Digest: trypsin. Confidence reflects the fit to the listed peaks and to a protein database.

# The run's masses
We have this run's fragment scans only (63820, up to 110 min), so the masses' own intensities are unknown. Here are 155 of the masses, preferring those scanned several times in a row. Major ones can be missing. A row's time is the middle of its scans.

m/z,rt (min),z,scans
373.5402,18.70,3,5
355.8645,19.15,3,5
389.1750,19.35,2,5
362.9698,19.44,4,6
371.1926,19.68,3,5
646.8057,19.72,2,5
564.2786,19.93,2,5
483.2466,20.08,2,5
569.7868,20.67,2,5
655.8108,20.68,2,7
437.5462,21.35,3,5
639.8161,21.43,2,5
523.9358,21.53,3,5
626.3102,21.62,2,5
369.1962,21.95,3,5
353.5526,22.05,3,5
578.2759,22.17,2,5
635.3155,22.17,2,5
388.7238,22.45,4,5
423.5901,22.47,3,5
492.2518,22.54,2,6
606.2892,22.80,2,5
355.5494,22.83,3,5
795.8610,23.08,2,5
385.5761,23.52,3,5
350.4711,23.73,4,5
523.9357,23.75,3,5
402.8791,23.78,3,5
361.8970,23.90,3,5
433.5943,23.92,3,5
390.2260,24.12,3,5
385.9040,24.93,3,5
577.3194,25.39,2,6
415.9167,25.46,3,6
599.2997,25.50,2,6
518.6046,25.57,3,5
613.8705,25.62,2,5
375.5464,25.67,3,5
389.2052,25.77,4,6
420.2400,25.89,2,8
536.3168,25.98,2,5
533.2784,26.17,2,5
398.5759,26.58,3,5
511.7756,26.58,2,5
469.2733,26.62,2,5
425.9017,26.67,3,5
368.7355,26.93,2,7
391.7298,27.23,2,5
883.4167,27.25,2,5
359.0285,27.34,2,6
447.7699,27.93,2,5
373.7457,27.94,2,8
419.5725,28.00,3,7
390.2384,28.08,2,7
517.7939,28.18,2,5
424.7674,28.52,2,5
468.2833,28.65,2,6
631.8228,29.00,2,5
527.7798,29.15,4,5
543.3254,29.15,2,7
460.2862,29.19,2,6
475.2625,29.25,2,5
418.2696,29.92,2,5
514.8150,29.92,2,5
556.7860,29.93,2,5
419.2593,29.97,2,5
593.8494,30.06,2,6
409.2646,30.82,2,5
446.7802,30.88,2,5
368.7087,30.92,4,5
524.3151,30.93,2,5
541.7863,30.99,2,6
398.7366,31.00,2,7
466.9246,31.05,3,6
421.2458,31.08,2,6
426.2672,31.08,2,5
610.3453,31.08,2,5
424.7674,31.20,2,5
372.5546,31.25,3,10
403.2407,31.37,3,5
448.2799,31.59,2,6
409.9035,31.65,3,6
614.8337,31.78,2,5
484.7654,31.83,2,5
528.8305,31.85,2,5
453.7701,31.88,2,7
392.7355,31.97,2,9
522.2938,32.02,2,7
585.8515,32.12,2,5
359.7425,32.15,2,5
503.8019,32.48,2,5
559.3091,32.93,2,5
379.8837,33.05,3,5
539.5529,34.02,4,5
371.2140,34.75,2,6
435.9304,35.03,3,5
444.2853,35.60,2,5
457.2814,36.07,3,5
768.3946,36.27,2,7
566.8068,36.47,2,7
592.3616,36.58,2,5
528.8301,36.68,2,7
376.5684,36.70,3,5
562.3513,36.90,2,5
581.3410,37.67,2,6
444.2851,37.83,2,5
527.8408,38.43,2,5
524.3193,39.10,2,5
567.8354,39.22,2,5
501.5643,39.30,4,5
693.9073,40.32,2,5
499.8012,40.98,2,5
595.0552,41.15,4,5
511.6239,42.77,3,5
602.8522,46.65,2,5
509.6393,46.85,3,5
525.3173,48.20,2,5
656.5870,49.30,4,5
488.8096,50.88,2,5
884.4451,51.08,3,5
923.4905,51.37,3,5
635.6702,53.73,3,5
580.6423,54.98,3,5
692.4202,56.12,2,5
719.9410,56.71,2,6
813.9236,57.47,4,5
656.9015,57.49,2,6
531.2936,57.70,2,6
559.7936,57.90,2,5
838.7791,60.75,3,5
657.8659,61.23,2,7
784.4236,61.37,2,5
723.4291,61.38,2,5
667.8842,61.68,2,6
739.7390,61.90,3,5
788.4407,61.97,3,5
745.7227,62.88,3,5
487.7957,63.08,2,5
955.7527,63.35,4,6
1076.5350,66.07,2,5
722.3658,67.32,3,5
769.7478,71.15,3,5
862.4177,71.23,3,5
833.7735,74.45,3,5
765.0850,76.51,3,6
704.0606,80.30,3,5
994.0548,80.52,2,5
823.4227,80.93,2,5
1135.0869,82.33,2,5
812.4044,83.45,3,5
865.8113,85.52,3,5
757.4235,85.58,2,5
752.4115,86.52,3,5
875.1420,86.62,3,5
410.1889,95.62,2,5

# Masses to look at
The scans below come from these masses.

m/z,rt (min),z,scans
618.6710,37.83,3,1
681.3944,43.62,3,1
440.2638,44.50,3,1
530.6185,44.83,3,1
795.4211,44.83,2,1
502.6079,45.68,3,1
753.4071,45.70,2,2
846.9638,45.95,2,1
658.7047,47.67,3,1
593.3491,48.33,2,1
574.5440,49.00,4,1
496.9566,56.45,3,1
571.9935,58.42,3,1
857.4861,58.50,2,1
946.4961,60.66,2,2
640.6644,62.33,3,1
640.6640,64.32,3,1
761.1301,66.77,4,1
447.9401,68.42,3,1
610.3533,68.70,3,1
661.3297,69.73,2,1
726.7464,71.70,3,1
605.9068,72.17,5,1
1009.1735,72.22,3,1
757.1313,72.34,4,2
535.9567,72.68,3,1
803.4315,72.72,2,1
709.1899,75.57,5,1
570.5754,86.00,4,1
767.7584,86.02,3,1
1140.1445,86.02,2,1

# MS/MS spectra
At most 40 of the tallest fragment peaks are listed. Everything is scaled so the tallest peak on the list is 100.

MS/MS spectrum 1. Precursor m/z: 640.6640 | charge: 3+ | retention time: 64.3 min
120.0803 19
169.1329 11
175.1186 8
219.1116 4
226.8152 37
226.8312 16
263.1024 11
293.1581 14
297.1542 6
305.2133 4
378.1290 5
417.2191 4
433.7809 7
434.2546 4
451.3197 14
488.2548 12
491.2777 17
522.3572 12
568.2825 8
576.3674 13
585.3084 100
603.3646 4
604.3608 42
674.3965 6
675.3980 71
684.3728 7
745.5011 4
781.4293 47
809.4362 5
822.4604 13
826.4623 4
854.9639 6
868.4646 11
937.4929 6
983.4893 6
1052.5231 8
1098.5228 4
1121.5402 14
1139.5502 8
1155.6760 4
Ranking:
* [+304.2071]-T[+27.9949]GIAFDDSPVPAQNR, probable, 90%
Interpreted peaks:
120.0803 → Imm-F
175.1186 → y(1)
219.1116 → internal AF
263.1024 → internal FD
293.1581 → y(5)++
297.1542 → internal PAQ
305.2133 → tag ion
378.1290 → internal FDD
417.2191 → y(3)
434.2546 → b(1)
488.2548 → y(4)
491.2777 → b(2)
568.2825 → y(5)-NH3
576.3674 → a(3)
585.3084 → y(5)
604.3608 → b(3)
675.3980 → b(4)
684.3728 → y(6)
781.4293 → y(7)
822.4604 → b(5)
868.4646 → y(8)
937.4929 → b(6)
983.4893 → y(9)
1052.5231 → b(7)
1098.5228 → y(10)
1121.5402 → b(8)-H2O
1139.5502 → b(8)

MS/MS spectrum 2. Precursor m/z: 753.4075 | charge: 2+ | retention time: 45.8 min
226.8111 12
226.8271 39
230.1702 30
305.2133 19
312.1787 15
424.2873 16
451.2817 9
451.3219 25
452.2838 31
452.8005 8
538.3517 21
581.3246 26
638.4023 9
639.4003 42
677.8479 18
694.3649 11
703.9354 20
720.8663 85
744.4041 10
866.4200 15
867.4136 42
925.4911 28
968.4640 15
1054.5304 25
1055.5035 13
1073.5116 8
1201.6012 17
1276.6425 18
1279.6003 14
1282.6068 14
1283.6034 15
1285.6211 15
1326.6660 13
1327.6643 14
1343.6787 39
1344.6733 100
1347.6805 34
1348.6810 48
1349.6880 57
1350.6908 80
Ranking:
* [+304.2071]-FEGNDTSK[+304.2071], secure, 99%
Interpreted peaks:
305.2133 → tag ion
424.2873 → a(1)
451.3219 → y(1)
452.2838 → b(1)
538.3517 → y(2)
581.3246 → b(2)
639.4003 → y(3)
744.4041 → p-H2O++
867.4136 → b(5)
925.4911 → y(6)
968.4640 → b(6)
1054.5304 → y(7)
1055.5035 → b(7)

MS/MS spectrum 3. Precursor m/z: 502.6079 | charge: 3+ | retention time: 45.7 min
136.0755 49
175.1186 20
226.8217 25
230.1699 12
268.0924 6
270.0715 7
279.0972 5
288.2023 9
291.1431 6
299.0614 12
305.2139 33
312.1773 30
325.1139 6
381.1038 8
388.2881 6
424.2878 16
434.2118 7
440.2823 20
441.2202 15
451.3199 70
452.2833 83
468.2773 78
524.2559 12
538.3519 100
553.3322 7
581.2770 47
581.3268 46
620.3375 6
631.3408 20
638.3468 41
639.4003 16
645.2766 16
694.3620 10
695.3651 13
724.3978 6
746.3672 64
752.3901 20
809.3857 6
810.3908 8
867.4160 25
Same neutral mass as scan 2, in a different charge state and at about the same time. The peaks in common include that scan's b(1), b(2), b(5), y(1), y(2) and y(3).
Ranking:
* [+304.2071]-FEGNDTSK[+304.2071], secure, 99%
Interpreted peaks:
305.2139 → tag ion
424.2878 → a(1)
451.3199 → y(1)
452.2833 → b(1)
538.3519 → y(2)
553.3322 → a(2)
581.3268 → b(2)
620.3375 → b(3)-H2O
638.3468 → b(3)
639.4003 → y(3)
724.3978 → a(4)
752.3901 → b(4)
867.4160 → b(5)

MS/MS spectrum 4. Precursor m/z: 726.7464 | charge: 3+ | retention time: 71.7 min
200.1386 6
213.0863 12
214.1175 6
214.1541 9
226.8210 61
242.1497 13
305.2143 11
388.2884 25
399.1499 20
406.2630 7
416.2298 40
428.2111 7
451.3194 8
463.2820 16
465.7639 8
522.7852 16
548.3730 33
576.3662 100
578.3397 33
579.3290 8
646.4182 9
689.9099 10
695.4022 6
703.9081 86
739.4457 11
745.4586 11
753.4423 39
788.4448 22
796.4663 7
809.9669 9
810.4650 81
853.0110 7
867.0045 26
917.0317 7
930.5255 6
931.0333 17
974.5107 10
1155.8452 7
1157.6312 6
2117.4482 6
Ranking:
* [+304.2071]-TGIPDADK[+304.2071]VNIQIAD, secure, 99%
Interpreted peaks:
213.0863 → internal PD
214.1175 → internal VN
214.1541 → internal IQ-CO
242.1497 → internal IQ
305.2143 → tag ion
399.1499 → internal PDAD
406.2630 → b(1)
428.2111 → y(4)-H2O
463.2820 → b(2)
548.3730 → a(3)
576.3662 → b(3)
646.4182 → internal K[+304.2071]VN
703.9081 → b(8)++
753.4423 → b(9)++
788.4448 → b(5)
810.4650 → b(10)++
867.0045 → b(11)++
931.0333 → b(12)++
974.5107 → b(7)

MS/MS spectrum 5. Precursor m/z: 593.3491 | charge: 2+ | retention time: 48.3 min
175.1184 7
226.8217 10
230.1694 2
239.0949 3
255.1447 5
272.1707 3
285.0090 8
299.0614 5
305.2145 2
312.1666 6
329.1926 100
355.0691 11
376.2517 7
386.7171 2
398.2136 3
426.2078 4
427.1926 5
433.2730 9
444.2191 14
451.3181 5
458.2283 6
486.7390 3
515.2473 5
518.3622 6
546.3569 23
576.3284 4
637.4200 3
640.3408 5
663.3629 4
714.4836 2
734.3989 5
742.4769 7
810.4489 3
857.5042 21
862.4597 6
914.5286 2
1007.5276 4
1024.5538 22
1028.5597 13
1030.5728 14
Ranking:
* [+304.2071]-AGLPVN[+0.9840]GPR, secure, 99%
Interpreted peaks:
175.1184 → y(1)
255.1447 → y(2)-NH3
272.1707 → y(2)
305.2145 → tag ion
312.1666 → y(3)-NH3
329.1926 → y(3)
376.2517 → b(1)
426.2078 → y(4)-H2O
427.1926 → y(4)-NH3
433.2730 → b(2)
444.2191 → y(4)
518.3622 → a(3)
546.3569 → b(3)
640.3408 → y(6)
714.4836 → a(5)
742.4769 → b(5)
810.4489 → y(8)
857.5042 → b(6)
914.5286 → b(7)

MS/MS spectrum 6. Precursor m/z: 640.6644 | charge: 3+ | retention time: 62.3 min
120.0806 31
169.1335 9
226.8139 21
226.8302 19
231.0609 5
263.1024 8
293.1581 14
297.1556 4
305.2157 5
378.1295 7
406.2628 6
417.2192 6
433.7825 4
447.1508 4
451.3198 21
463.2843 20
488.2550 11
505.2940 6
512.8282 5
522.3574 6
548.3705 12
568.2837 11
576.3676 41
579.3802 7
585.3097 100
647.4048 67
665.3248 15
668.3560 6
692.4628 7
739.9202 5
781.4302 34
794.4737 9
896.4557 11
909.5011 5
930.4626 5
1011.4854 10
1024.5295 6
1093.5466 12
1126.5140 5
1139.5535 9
The same precursor as scan 1, but 2 min earlier. A modification may sit on another residue here, which would move the fragments between the two sites. Shared peaks include scan 1's b(8), y(3), y(4), y(5), y(5)++ and y(7).
Ranking:
* [+304.2071]-TGIAFDDS[+27.9949]PVPAQNR, probable, 90%
Interpreted peaks:
120.0806 → Imm-F
231.0609 → internal DD
263.1024 → internal FD
293.1581 → y(5)++
297.1556 → internal PAQ
305.2157 → tag ion
378.1295 → internal FDD
406.2628 → b(1)
417.2192 → y(3)
463.2843 → b(2)
488.2550 → y(4)
548.3705 → a(3)
568.2837 → y(5)-NH3
576.3676 → b(3)
585.3097 → y(5)
647.4048 → b(4)
781.4302 → y(7)
794.4737 → b(5)
896.4557 → y(8)
909.5011 → b(6)
1011.4854 → y(9)
1024.5295 → b(7)
1126.5140 → y(10)
1139.5535 → b(8)

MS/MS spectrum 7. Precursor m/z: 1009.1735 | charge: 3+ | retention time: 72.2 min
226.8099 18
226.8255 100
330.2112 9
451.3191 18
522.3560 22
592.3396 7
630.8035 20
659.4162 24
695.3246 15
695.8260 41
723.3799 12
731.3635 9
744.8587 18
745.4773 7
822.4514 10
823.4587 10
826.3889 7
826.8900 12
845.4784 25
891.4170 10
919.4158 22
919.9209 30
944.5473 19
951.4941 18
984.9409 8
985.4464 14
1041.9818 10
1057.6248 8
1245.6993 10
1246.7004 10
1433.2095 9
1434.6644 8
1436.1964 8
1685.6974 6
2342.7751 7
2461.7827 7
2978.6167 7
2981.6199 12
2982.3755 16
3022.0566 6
Ranking:
* [+304.2071]-GVMMVEHGDEVYEGMIVGEHAK[+304.2071], secure, 99%
Interpreted peaks:
330.2112 → y(3)++
451.3191 → y(1)
522.3560 → y(2)
592.3396 → b(3)
630.8035 → b(9)++
659.4162 → y(3)
695.3246 → b(10)++
723.3799 → b(4)
744.8587 → b(11)++
822.4514 → b(5)
826.3889 → b(12)++
826.8900 → b(12)++ 13C
845.4784 → y(5)
919.4158 → b(14)++
919.9209 → b(14)++ 13C
944.5473 → y(6)
951.4941 → b(6)
984.9409 → b(15)++
985.4464 → b(15)++ 13C
1057.6248 → y(7)
1245.6993 → y(9)
1246.7004 → y(9) 13C

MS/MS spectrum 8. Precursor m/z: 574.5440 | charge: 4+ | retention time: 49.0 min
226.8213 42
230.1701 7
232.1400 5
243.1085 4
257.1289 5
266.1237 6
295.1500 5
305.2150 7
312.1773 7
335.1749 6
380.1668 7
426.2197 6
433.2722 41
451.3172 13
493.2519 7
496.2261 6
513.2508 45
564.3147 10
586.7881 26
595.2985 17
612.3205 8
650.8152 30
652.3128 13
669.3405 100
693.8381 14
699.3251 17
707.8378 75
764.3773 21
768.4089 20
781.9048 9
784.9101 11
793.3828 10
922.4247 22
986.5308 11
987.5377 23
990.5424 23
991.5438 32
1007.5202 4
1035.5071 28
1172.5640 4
Ranking:
* [+304.2071]-QMNDEIHQNLVGVSNHR, secure, 99%
Interpreted peaks:
243.1085 → internal QN
257.1289 → y(4)++
266.1237 → internal HQ
295.1500 → y(2)-NH3
305.2150 → tag ion
312.1773 → y(2)
335.1749 → y(6)++
380.1668 → internal HQN
426.2197 → y(3)
433.2722 → b(1)
493.2519 → internal IHQN
496.2261 → y(4)-NH3
513.2508 → y(4)
564.3147 → b(2)
586.7881 → b(7)++
595.2985 → y(5)-NH3
612.3205 → y(5)
650.8152 → b(8)++
652.3128 → y(6)-NH3
669.3405 → y(6)
699.3251 → b(9)-NH3++
707.8378 → b(9)++
764.3773 → b(10)++
768.4089 → y(7)
793.3828 → b(4)
922.4247 → b(5)
1035.5071 → b(6)
1172.5640 → b(7)

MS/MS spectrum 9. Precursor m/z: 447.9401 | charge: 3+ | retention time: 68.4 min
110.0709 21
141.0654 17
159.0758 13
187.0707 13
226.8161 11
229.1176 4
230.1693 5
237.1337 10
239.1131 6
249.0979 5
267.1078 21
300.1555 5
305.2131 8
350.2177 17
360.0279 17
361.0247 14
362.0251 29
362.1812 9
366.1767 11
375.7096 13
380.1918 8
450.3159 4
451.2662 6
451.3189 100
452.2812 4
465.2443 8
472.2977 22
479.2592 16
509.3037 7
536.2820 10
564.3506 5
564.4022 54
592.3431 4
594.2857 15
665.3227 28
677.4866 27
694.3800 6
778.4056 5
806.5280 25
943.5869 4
Ranking:
* ADLVHEILK[+304.2071], secure, 99%
Interpreted peaks:
110.0709 → Imm-H
159.0758 → a(2)
187.0707 → b(2)
229.1176 → internal DL
237.1337 → internal VH
239.1131 → internal HE-CO
249.0979 → internal HE-H2O
267.1078 → internal HE
300.1555 → b(3)
305.2131 → tag ion
350.2177 → internal LVH
362.1812 → internal HEI-H2O
366.1767 → internal VHE
380.1918 → internal HEI
451.3189 → y(1)
465.2443 → internal DLVH
472.2977 → y(5)++
479.2592 → internal LVHE
536.2820 → b(5)
564.4022 → y(2)
665.3227 → b(6)
677.4866 → y(3)
778.4056 → b(7)
806.5280 → y(4)
943.5869 → y(5)

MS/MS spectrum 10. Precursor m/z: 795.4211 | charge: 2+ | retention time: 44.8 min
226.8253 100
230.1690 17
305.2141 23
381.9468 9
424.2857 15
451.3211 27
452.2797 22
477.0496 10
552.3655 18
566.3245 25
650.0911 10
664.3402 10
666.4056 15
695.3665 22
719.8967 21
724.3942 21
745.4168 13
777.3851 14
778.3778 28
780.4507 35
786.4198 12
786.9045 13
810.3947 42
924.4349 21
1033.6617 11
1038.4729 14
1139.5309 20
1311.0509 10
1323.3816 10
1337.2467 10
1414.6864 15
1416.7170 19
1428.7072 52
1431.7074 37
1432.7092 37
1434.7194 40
Ranking:
* [+304.2071]-FNEDNNTK[+304.2071], secure, 99%
Interpreted peaks:
305.2141 → tag ion
424.2857 → a(1)
451.3211 → y(1)
452.2797 → b(1)
552.3655 → y(2)
566.3245 → b(2)
666.4056 → y(3)
695.3665 → b(3)
780.4507 → y(4)
786.4198 → p-H2O++
786.9045 → p-NH3++
810.3947 → b(4)
924.4349 → b(5)
1038.4729 → b(6)
1139.5309 → b(7)

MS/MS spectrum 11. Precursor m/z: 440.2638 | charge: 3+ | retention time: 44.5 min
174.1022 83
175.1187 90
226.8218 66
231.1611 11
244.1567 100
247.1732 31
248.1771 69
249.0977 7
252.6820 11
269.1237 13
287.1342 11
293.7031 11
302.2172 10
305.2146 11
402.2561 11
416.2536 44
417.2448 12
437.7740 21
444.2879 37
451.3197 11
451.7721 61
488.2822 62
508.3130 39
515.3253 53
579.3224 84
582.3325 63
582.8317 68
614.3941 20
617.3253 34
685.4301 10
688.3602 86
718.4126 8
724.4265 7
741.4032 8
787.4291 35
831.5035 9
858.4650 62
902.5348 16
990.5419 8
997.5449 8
Ranking:
* [+304.2071]-RAVAEALER, secure, 99%
Interpreted peaks:
175.1187 → y(1)
231.1611 → b(1)++
287.1342 → y(2)-NH3
305.2146 → tag ion
416.2536 → b(5)++
417.2448 → y(3)
451.7721 → b(6)++
488.2822 → y(4)
508.3130 → b(7)++
515.3253 → b(2)-NH3
614.3941 → b(3)-NH3
617.3253 → y(5)
685.4301 → b(4)-NH3
688.3602 → y(6)
787.4291 → y(7)
831.5035 → b(5)
858.4650 → y(8)
902.5348 → b(6)

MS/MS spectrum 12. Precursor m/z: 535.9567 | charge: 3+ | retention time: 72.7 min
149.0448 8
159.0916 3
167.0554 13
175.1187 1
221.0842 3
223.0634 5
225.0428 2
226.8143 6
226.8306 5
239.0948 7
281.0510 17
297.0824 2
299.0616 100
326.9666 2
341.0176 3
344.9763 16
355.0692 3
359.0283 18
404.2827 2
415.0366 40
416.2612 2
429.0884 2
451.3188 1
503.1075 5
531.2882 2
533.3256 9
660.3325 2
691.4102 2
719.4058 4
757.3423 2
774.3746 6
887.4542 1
Ranking:
* [+304.2071]-VEWLNEDQLR, probable, 85%
* something else, outside chance, 15%
Interpreted peaks:
159.0916 → Imm-W
175.1187 → y(1)
404.2827 → b(1)
416.2612 → y(3)
531.2882 → y(4)
533.3256 → b(2)
660.3325 → y(5)
691.4102 → a(3)
719.4058 → b(3)
757.3423 → y(6)-NH3
774.3746 → y(6)
887.4542 → y(7)

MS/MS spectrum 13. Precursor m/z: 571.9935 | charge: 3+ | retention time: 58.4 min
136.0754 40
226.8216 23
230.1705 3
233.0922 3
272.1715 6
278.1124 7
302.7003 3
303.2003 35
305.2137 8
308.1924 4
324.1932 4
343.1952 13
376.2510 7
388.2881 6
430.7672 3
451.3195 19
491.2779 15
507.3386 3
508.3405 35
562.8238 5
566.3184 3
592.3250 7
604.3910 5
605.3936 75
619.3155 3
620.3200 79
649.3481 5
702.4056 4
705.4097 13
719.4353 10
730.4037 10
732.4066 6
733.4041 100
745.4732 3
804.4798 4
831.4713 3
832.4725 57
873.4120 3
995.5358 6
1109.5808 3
Ranking:
* [+304.2071]-ADEIVYNPGK[+304.2071], secure, 99%
Interpreted peaks:
136.0754 → Imm-Y
278.1124 → internal YN
303.2003 → y(3)++
305.2137 → tag ion
376.2510 → b(1)
451.3195 → y(1)
491.2779 → b(2)
508.3405 → y(2)
566.3184 → p-NH3+++
592.3250 → a(3)
605.3936 → y(3)
620.3200 → b(3)
702.4056 → y(4)-NH3
705.4097 → a(4)
719.4353 → y(4)
733.4041 → b(4)
804.4798 → a(5)
832.4725 → b(5)
995.5358 → b(6)
1109.5808 → b(7)

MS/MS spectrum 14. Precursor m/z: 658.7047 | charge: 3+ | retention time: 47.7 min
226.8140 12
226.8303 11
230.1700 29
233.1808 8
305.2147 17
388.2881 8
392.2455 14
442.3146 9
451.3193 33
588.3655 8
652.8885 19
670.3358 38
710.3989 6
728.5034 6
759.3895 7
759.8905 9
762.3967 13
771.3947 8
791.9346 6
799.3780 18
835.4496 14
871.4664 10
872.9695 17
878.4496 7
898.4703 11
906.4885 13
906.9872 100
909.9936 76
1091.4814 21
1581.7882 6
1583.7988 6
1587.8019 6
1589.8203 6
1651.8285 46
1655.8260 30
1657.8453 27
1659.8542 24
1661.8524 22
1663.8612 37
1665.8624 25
Ranking:
* [+304.2071]-SYDEYEK[+304.2071]K[+304.2071], secure, 99%
Interpreted peaks:
305.2147 → tag ion
392.2455 → b(1)
442.3146 → y(2)++
451.3193 → y(1)
588.3655 → y(4)++
652.8885 → y(5)++
670.3358 → b(3)
710.3989 → y(6)++
762.3967 → b(7)++
791.9346 → y(7)++
799.3780 → b(4)
1091.4814 → b(6)

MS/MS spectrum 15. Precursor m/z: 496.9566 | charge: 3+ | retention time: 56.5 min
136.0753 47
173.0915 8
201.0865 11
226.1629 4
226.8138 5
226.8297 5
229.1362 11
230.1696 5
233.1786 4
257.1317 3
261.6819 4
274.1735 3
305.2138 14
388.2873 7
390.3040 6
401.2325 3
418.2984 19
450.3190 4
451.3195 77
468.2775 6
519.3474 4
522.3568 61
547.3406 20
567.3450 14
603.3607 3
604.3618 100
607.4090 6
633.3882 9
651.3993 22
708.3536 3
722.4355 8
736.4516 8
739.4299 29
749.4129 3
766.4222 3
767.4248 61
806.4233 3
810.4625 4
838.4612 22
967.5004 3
Ranking:
* [+304.2071]-LEGYAEAK[+304.2071], secure, 99%
Interpreted peaks:
136.0753 → Imm-Y
173.0915 → internal AE-CO
201.0865 → internal AE
226.1629 → y(1)++
261.6819 → y(2)++
305.2138 → tag ion
390.3040 → a(1)
418.2984 → b(1)
451.3195 → y(1)
519.3474 → a(2)
522.3568 → y(2)
547.3406 → b(2)
604.3618 → b(3)
633.3882 → y(3)-H2O
651.3993 → y(3)
722.4355 → y(4)
739.4299 → a(4)
749.4129 → b(4)-H2O
767.4248 → b(4)
810.4625 → a(5)
838.4612 → b(5)
967.5004 → b(6)

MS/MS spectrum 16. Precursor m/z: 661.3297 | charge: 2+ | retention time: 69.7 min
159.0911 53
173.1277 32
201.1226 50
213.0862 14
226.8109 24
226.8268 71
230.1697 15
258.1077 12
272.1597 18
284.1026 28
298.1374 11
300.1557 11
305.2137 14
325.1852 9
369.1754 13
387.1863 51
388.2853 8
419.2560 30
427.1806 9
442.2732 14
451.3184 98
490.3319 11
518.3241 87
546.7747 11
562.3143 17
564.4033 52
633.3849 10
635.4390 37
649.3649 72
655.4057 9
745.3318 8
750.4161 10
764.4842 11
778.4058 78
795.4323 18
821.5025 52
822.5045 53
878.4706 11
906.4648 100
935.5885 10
Ranking:
* [+304.2071]-NVMEQWNP, uncertain, 55%
* something else, uncertain, 45%
Interpreted peaks:
159.0911 → Imm-W
213.0862 → y(2)-NH3
305.2137 → tag ion
419.2560 → b(1)
490.3319 → a(2)
518.3241 → b(2)
649.3649 → b(3)
750.4161 → a(4)
778.4058 → b(4)
878.4706 → a(5)
906.4648 → b(5)

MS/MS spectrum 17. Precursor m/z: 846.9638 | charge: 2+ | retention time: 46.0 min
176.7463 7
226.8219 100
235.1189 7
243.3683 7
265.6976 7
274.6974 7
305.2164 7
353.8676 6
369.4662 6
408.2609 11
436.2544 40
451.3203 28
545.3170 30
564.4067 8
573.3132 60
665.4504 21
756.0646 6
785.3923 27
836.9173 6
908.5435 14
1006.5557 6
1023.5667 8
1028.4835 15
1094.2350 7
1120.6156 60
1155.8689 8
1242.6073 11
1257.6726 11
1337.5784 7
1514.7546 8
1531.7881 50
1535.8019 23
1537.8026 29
Ranking:
* [+304.2071]-MHPDQDTLK[+304.2071], secure, 99%
Interpreted peaks:
235.1189 → internal HP
305.2164 → tag ion
408.2609 → a(1)
436.2544 → b(1)
451.3203 → y(1)
545.3170 → a(2)
564.4067 → y(2)
573.3132 → b(2)
665.4504 → y(3)
785.3923 → b(4)
908.5435 → y(5)
1023.5667 → y(6)
1028.4835 → b(6)
1120.6156 → y(7)
1242.6073 → b(8)
1257.6726 → y(8)

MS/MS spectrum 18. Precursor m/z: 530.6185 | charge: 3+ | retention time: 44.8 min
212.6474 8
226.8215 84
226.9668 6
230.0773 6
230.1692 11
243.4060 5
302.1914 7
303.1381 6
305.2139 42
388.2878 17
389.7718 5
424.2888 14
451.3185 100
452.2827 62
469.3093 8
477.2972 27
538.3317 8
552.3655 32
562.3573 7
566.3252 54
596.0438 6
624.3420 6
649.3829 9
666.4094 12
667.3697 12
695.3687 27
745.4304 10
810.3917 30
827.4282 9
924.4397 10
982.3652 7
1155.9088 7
Same neutral mass as scan 10, at another charge and at about the same time. Shared peaks include scan 10's b(1), b(2), b(3), b(4), b(5), y(1), y(2) and y(3).
Ranking:
* [+304.2071]-FNEDNNTK[+304.2071], secure, 99%
Interpreted peaks:
230.0773 → internal DN
305.2139 → tag ion
424.2888 → a(1)
451.3185 → y(1)
452.2827 → b(1)
538.3317 → a(2)
552.3655 → y(2)
566.3252 → b(2)
649.3829 → y(3)-NH3
666.4094 → y(3)
667.3697 → a(3)
695.3687 → b(3)
810.3917 → b(4)
924.4397 → b(5)

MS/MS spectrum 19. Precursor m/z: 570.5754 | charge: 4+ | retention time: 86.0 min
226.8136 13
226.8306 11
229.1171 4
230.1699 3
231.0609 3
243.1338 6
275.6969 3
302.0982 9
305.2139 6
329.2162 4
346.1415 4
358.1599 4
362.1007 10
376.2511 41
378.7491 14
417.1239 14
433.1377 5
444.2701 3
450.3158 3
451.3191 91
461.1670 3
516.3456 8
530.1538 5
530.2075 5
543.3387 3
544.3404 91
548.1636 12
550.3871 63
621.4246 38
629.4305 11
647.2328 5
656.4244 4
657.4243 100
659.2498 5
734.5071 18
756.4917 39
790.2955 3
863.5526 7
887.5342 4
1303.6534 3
Ranking:
* [+304.2071]-APAIVMDDADLELAVK[+304.2071], secure, 99%
Interpreted peaks:
229.1171 → internal DL
231.0609 → internal DD
243.1338 → internal LE
275.6969 → y(2)++
302.0982 → internal DDA
305.2139 → tag ion
346.1415 → internal VMD
358.1599 → internal DLE
362.1007 → internal MDD
376.2511 → b(1)
417.1239 → internal DDAD
433.1377 → internal MDDA
451.3191 → y(1)
461.1670 → internal VMDD
516.3456 → a(3)
544.3404 → b(3)
550.3871 → y(2)
621.4246 → y(3)
629.4305 → a(4)
657.4243 → b(4)
734.5071 → y(4)
756.4917 → b(5)
863.5526 → y(5)
887.5342 → b(6)
1303.6534 → b(10)

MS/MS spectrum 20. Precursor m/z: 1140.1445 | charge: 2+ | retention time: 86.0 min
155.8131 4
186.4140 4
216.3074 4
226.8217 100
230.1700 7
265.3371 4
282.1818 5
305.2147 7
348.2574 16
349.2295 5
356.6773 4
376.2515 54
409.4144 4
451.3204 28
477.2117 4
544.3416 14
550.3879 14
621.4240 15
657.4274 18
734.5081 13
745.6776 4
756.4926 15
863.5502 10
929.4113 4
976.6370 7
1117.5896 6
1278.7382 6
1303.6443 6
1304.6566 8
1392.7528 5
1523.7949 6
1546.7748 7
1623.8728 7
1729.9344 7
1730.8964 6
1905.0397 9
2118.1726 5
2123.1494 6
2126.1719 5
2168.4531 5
The same neutral mass as scan 19, at another charge and at about the same time. Recurring here: scan 19's b(4), b(5), b(10), y(1), y(2), y(3), y(4) and y(5).
Ranking:
* [+304.2071]-APAIVMDDADLELAVK[+304.2071], secure, 99%
Interpreted peaks:
282.1818 → internal PAI
305.2147 → tag ion
348.2574 → a(1)
376.2515 → b(1)
451.3204 → y(1)
544.3416 → b(3)
550.3879 → y(2)
621.4240 → y(3)
657.4274 → b(4)
734.5081 → y(4)
756.4926 → b(5)
863.5502 → y(5)
976.6370 → y(6)
1117.5896 → b(8)
1303.6443 → b(10)
1304.6566 → b(10) 13C
1392.7528 → y(10)
1523.7949 → y(11)

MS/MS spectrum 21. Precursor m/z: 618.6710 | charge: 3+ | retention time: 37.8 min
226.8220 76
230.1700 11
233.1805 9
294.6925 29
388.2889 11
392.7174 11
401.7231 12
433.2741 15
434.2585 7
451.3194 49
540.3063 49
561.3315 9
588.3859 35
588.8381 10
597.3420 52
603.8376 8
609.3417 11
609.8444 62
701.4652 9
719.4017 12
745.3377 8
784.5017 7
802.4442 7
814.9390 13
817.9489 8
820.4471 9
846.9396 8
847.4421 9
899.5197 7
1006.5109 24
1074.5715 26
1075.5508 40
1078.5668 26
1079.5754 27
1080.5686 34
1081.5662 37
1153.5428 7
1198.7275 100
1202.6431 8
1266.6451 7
Ranking:
* [+304.2071]-QQGTTADM[+15.9949]IHK[+304.2071], secure, 99%
Interpreted peaks:
294.6925 → y(2)++
433.2741 → b(1)
451.3194 → y(1)
561.3315 → b(2)
588.3859 → y(2)
597.3420 → p-CH4SO+++
701.4652 → y(3)
719.4017 → b(4)
784.5017 → y(4)-CH4SO
802.4442 → b(5)-H2O
820.4471 → b(5)
1006.5109 → b(7)
1153.5428 → b(8)
1266.6451 → b(9)

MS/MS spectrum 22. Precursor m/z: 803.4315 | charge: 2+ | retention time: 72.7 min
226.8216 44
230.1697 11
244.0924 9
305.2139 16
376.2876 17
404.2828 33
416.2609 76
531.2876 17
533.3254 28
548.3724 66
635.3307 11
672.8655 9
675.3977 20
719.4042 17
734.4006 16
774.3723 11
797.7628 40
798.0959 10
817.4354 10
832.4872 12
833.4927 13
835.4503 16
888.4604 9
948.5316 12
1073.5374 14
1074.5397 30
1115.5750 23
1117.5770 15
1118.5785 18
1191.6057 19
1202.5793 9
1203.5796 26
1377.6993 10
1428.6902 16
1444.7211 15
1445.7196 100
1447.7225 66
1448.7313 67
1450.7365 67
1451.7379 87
The same neutral mass as scan 12, at another charge and at about the same time. Shared peaks include scan 12's b(1), b(2), b(3), y(3), y(4) and y(6).
Ranking:
* [+304.2071]-VEWLNEDQLR, probable, 95%
Interpreted peaks:
305.2139 → tag ion
376.2876 → a(1)
404.2828 → b(1)
416.2609 → y(3)
531.2876 → y(4)
533.3254 → b(2)
719.4042 → b(3)
774.3723 → y(6)
832.4872 → b(4)
1073.5374 → y(8)
1202.5793 → y(9)
Further peaks fit a co-eluting peptide: [+304.2071]-GGDTVTLNETDLTQIPK[+304.2071]/3 at m/z 804.12, with y(2) 548.3724, b(4) 635.3307, b(5) 734.4006, b(6) 835.4503, b(7) 948.5316

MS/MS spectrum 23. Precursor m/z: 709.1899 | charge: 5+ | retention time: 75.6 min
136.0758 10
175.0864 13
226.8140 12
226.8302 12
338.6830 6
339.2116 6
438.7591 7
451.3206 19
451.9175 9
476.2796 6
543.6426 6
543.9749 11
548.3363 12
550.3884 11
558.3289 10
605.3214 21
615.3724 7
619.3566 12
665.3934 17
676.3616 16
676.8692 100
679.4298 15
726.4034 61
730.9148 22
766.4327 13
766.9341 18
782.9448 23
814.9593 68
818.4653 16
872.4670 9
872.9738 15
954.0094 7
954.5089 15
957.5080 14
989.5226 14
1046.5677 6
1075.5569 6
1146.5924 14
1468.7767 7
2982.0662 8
Ranking:
* [+304.2071]-NGEAEK[+304.2071]DVIAYDPAMTLHELEK[+304.2071]R, secure, 99%
Interpreted peaks:
136.0758 → Imm-Y
476.2796 → b(2)
543.6426 → y(11)+++
543.9749 → y(11)+++ 13C
548.3363 → internal K[+304.2071]D
558.3289 → y(6)++
605.3214 → b(3)
619.3566 → b(6)++
665.3934 → y(8)++
676.3616 → b(4)
676.8692 → b(7)++
726.4034 → b(8)++
730.9148 → y(9)++
766.4327 → y(10)++
766.9341 → y(10)++ 13C
782.9448 → b(9)++
814.9593 → y(11)++
818.4653 → b(10)++
872.4670 → y(12)++
872.9738 → y(12)++ 13C
954.0094 → y(13)++
954.5089 → y(13)++ 13C
957.5080 → b(12)++
989.5226 → y(14)++

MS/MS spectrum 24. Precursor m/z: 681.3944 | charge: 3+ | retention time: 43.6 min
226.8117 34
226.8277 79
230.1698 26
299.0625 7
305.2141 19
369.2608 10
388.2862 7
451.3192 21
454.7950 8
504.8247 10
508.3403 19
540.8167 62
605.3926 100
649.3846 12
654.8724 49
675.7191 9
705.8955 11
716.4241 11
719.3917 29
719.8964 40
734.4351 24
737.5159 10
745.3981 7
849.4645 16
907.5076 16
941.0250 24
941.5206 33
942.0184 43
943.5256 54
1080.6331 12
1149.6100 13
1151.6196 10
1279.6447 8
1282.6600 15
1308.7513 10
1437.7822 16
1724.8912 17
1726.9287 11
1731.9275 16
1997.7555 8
Ranking:
* [+304.2071]-K[+304.2071]NGGDIDEPGK[+304.2071], secure, 99%
Interpreted peaks:
305.2141 → tag ion
369.2608 → b(1)++
451.3192 → y(1)
454.7950 → b(3)++
508.3403 → y(2)
540.8167 → b(5)++
605.3926 → y(3)
654.8724 → b(7)++
675.7191 → p-NH3+++
716.4241 → y(4)-H2O
719.3917 → b(8)++
719.8964 → b(8)++ 13C
734.4351 → y(4)
737.5159 → b(1)
849.4645 → y(5)
1080.6331 → b(5)
1437.7822 → b(8)

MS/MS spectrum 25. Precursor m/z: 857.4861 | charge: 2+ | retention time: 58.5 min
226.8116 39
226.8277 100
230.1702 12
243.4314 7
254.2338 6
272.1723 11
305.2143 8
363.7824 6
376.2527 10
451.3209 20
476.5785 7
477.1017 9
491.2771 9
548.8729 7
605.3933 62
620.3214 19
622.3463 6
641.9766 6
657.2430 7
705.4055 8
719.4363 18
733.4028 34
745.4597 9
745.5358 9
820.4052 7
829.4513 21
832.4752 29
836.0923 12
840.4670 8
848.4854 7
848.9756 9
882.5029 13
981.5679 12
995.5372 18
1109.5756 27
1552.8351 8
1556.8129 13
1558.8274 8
Same neutral mass as scan 13, at another charge and at about the same time. Recurring here: that scan's b(3), b(4), b(5), b(6), b(7), y(1), y(3) and y(4).
Ranking:
* [+304.2071]-ADEIVYNPGK[+304.2071], secure, 99%
Interpreted peaks:
305.2143 → tag ion
376.2527 → b(1)
451.3209 → y(1)
491.2771 → b(2)
605.3933 → y(3)
620.3214 → b(3)
705.4055 → a(4)
719.4363 → y(4)
733.4028 → b(4)
832.4752 → b(5)
848.4854 → p-H2O++
848.9756 → p-NH3++
882.5029 → y(5)
981.5679 → y(6)
995.5372 → b(6)
1109.5756 → b(7)

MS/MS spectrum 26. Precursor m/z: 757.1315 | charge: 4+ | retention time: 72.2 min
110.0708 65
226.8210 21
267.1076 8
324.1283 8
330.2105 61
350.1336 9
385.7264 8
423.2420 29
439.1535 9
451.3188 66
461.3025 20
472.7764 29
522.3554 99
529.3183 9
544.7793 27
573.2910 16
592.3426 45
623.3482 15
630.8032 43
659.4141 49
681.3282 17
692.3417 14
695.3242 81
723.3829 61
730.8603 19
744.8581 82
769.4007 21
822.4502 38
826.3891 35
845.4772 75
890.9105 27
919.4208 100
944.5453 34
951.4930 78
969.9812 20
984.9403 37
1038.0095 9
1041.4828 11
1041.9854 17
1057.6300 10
The same neutral mass as scan 7, at another charge and at about the same time. Shared peaks include that scan's b(15)++, y(1), y(2), y(3), y(3)++, y(5), y(6) and y(7).
Ranking:
* [+304.2071]-GVMMVEHGDEVYEGMIVGEHAK[+304.2071], secure, 99%
Interpreted peaks:
110.0708 → Imm-H
267.1076 → internal EH
324.1283 → internal EHG
330.2105 → y(3)++
350.1336 → internal YEG
385.7264 → y(4)-H2O++
423.2420 → y(5)++
439.1535 → internal EHGD
451.3188 → y(1)
461.3025 → b(2)
472.7764 → y(6)++
522.3554 → y(2)
529.3183 → y(7)++
544.7793 → b(7)++
573.2910 → b(8)++
592.3426 → b(3)
623.3482 → y(9)++
630.8032 → b(9)++
659.4141 → y(3)
692.3417 → y(16)+++
695.3242 → b(10)++
723.3829 → b(4)
744.8581 → b(11)++
769.4007 → y(11)++
822.4502 → b(5)
826.3891 → b(12)++
845.4772 → y(5)
890.9105 → b(13)++
919.4208 → b(14)++
944.5453 → y(6)
951.4930 → b(6)
984.9403 → b(15)++
1038.0095 → y(16)++
1041.4828 → b(16)++
1041.9854 → b(16)++ 13C
1057.6300 → y(7)

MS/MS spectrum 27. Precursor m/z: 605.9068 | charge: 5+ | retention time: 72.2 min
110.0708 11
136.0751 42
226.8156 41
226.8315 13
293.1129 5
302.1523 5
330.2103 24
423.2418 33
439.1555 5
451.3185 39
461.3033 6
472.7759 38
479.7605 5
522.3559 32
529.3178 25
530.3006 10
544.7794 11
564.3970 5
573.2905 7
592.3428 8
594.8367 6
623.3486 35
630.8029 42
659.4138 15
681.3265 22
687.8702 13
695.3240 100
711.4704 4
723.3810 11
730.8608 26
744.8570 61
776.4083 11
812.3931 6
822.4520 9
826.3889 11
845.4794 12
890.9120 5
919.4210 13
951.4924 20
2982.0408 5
The same neutral mass as scan 26, at another charge and at about the same time. Shared peaks include scan 26's y(2), y(3), y(3)++, y(5), y(5)++, y(6)++, y(7)++ and y(9)++.
Ranking:
* [+304.2071]-GVMMVEHGDEVYEGMIVGEHAK[+304.2071], secure, 99%
Interpreted peaks:
110.0708 → Imm-H
136.0751 → Imm-Y
293.1129 → internal YE
302.1523 → internal GMI
330.2103 → y(3)++
423.2418 → y(5)++
439.1555 → internal EHGD
451.3185 → y(1)
461.3033 → b(2)
472.7759 → y(6)++
522.3559 → y(2)
529.3178 → y(7)++
544.7794 → b(7)++
573.2905 → b(8)++
592.3428 → b(3)
594.8367 → y(8)++
623.3486 → y(9)++
630.8029 → b(9)++
659.4138 → y(3)
687.8702 → y(10)++
695.3240 → b(10)++
723.3810 → b(4)
744.8570 → b(11)++
822.4520 → b(5)
826.3889 → b(12)++
845.4794 → y(5)
890.9120 → b(13)++
919.4210 → b(14)++
951.4924 → b(6)

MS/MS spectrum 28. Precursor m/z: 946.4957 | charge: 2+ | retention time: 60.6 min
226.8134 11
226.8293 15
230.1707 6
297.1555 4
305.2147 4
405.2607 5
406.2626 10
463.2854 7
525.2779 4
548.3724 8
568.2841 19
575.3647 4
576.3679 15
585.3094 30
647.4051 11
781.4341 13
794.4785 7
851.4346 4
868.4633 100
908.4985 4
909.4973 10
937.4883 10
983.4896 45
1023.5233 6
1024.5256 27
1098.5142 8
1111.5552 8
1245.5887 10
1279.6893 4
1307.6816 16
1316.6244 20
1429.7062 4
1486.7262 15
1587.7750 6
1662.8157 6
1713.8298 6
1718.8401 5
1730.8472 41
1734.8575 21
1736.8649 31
Relative to scan 1, the neutral mass is about 27.99 Da lighter. Recurring here: scan 1's y(5), y(7), y(8), y(9) and y(10). Shifted by that mass: scan 1's b(1) to 406.2626, b(2) to 463.2854, b(3) to 576.3679, b(4) to 647.4051, b(5) to 794.4785.
Ranking:
* [+304.2071]-TGIAFDDSPVPAQNR, secure, 99%
Interpreted peaks:
297.1555 → internal PAQ
305.2147 → tag ion
406.2626 → b(1)
463.2854 → b(2)
548.3724 → a(3)
568.2841 → y(5)-NH3
576.3679 → b(3)
585.3094 → y(5)
647.4051 → b(4)
781.4341 → y(7)
794.4785 → b(5)
851.4346 → y(8)-NH3
868.4633 → y(8)
909.4973 → b(6)
937.4883 → p-H2O++
983.4896 → y(9)
1024.5256 → b(7)
1098.5142 → y(10)
1111.5552 → b(8)
1245.5887 → y(11)
1279.6893 → a(10)
1307.6816 → b(10)
1316.6244 → y(12)
1429.7062 → y(13)
1486.7262 → y(14)

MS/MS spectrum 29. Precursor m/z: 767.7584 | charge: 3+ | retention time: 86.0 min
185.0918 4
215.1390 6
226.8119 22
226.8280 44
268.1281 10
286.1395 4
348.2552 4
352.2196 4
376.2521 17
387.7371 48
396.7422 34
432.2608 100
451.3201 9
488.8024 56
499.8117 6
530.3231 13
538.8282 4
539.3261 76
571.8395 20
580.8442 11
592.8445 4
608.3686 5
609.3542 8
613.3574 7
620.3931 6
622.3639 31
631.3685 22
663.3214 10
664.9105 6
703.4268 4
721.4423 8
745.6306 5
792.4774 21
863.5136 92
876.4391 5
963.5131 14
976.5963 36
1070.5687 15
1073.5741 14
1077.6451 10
Ranking: unidentified

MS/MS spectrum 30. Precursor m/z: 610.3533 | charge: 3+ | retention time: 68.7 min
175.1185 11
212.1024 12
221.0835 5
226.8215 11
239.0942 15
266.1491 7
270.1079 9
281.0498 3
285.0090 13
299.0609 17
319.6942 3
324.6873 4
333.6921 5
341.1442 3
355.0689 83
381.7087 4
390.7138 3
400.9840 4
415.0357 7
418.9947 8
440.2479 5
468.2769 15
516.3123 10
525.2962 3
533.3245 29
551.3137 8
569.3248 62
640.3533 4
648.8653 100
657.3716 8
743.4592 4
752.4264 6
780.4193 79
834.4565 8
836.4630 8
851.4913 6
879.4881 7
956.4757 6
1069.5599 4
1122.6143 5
Ranking:
* [+304.2071]-LDPLIGREDVIER, probable, 90%
Interpreted peaks:
175.1185 → y(1)
516.3123 → y(4)
533.3245 → b(2)
640.3533 → y(11)-NH3++
648.8653 → y(11)++
657.3716 → b(9)++
743.4592 → b(4)
956.4757 → y(8)-NH3
1069.5599 → y(9)-NH3

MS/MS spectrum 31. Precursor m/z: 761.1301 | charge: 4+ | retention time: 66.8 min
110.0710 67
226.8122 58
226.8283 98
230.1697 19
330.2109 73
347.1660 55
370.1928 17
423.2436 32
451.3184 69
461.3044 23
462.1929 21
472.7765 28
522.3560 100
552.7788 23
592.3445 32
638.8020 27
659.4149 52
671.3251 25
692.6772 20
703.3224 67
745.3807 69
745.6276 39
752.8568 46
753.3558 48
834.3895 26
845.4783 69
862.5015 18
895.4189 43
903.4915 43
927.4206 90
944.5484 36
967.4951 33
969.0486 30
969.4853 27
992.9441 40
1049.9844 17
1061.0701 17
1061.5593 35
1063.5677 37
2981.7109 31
Against scan 7, this peptide measures about 15.99 Da heavier. The peaks in common include that scan's b(3), y(1), y(2), y(3), y(3)++, y(5) and y(6). Moved by the same mass, divided by the ion's charge: that scan's b(6) to 967.4951, b(9)++ to 638.8020, b(10)++ to 703.3224, b(11)++ to 752.8568, b(12)++ to 834.3895.
Ranking:
* [+304.2071]-GVMM[+15.9949]VEHGDEVYEGMIVGEHAK[+304.2071], secure, 98%
Interpreted peaks:
110.0710 → Imm-H
330.2109 → y(3)++
423.2436 → y(5)++
451.3184 → y(1)
461.3044 → b(2)
472.7765 → y(6)++
522.3560 → y(2)
552.7788 → b(7)++
592.3445 → b(3)
638.8020 → b(9)++
659.4149 → y(3)
703.3224 → b(10)++
752.8568 → b(11)++
753.3558 → b(11)++ 13C
834.3895 → b(12)++
845.4783 → y(5)
903.4915 → b(6)-CH4SO
927.4206 → b(14)++
944.5484 → y(6)
967.4951 → b(6)
969.4853 → y(15)++
992.9441 → b(15)++

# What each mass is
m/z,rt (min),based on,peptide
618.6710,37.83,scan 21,[+304.2071]-QQGTTADM[+15.9949]IHK[+304.2071]
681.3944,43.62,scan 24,[+304.2071]-K[+304.2071]NGGDIDEPGK[+304.2071]
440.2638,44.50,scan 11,[+304.2071]-RAVAEALER
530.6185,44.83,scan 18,[+304.2071]-FNEDNNTK[+304.2071]
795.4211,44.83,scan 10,[+304.2071]-FNEDNNTK[+304.2071]
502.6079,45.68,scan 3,[+304.2071]-FEGNDTSK[+304.2071]
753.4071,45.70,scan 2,[+304.2071]-FEGNDTSK[+304.2071]
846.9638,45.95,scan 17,[+304.2071]-MHPDQDTLK[+304.2071]
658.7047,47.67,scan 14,[+304.2071]-SYDEYEK[+304.2071]K[+304.2071]
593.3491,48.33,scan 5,[+304.2071]-AGLPVN[+0.9840]GPR
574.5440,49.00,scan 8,[+304.2071]-QMNDEIHQNLVGVSNHR
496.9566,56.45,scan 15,[+304.2071]-LEGYAEAK[+304.2071]
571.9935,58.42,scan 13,[+304.2071]-ADEIVYNPGK[+304.2071]
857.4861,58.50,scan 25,[+304.2071]-ADEIVYNPGK[+304.2071]
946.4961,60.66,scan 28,[+304.2071]-TGIAFDDSPVPAQNR
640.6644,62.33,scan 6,[+304.2071]-TGIAFDDS[+27.9949]PVPAQNR
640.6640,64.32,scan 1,[+304.2071]-T[+27.9949]GIAFDDSPVPAQNR
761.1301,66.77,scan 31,[+304.2071]-GVMM[+15.9949]VEHGDEVYEGMIVGEHAK[+304.2071]
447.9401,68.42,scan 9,ADLVHEILK[+304.2071]
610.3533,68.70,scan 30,[+304.2071]-LDPLIGREDVIER
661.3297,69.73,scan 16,[+304.2071]-NVMEQWNP (uncertain)
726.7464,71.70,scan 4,[+304.2071]-TGIPDADK[+304.2071]VNIQIAD
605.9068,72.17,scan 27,[+304.2071]-GVMMVEHGDEVYEGMIVGEHAK[+304.2071]
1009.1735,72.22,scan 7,[+304.2071]-GVMMVEHGDEVYEGMIVGEHAK[+304.2071]
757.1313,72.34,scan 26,[+304.2071]-GVMMVEHGDEVYEGMIVGEHAK[+304.2071]
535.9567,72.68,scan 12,[+304.2071]-VEWLNEDQLR
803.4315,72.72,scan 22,[+304.2071]-VEWLNEDQLR
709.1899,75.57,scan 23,[+304.2071]-NGEAEK[+304.2071]DVIAYDPAMTLHELEK[+304.2071]R
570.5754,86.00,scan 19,[+304.2071]-APAIVMDDADLELAVK[+304.2071]
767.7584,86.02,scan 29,no label
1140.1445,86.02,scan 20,[+304.2071]-APAIVMDDADLELAVK[+304.2071]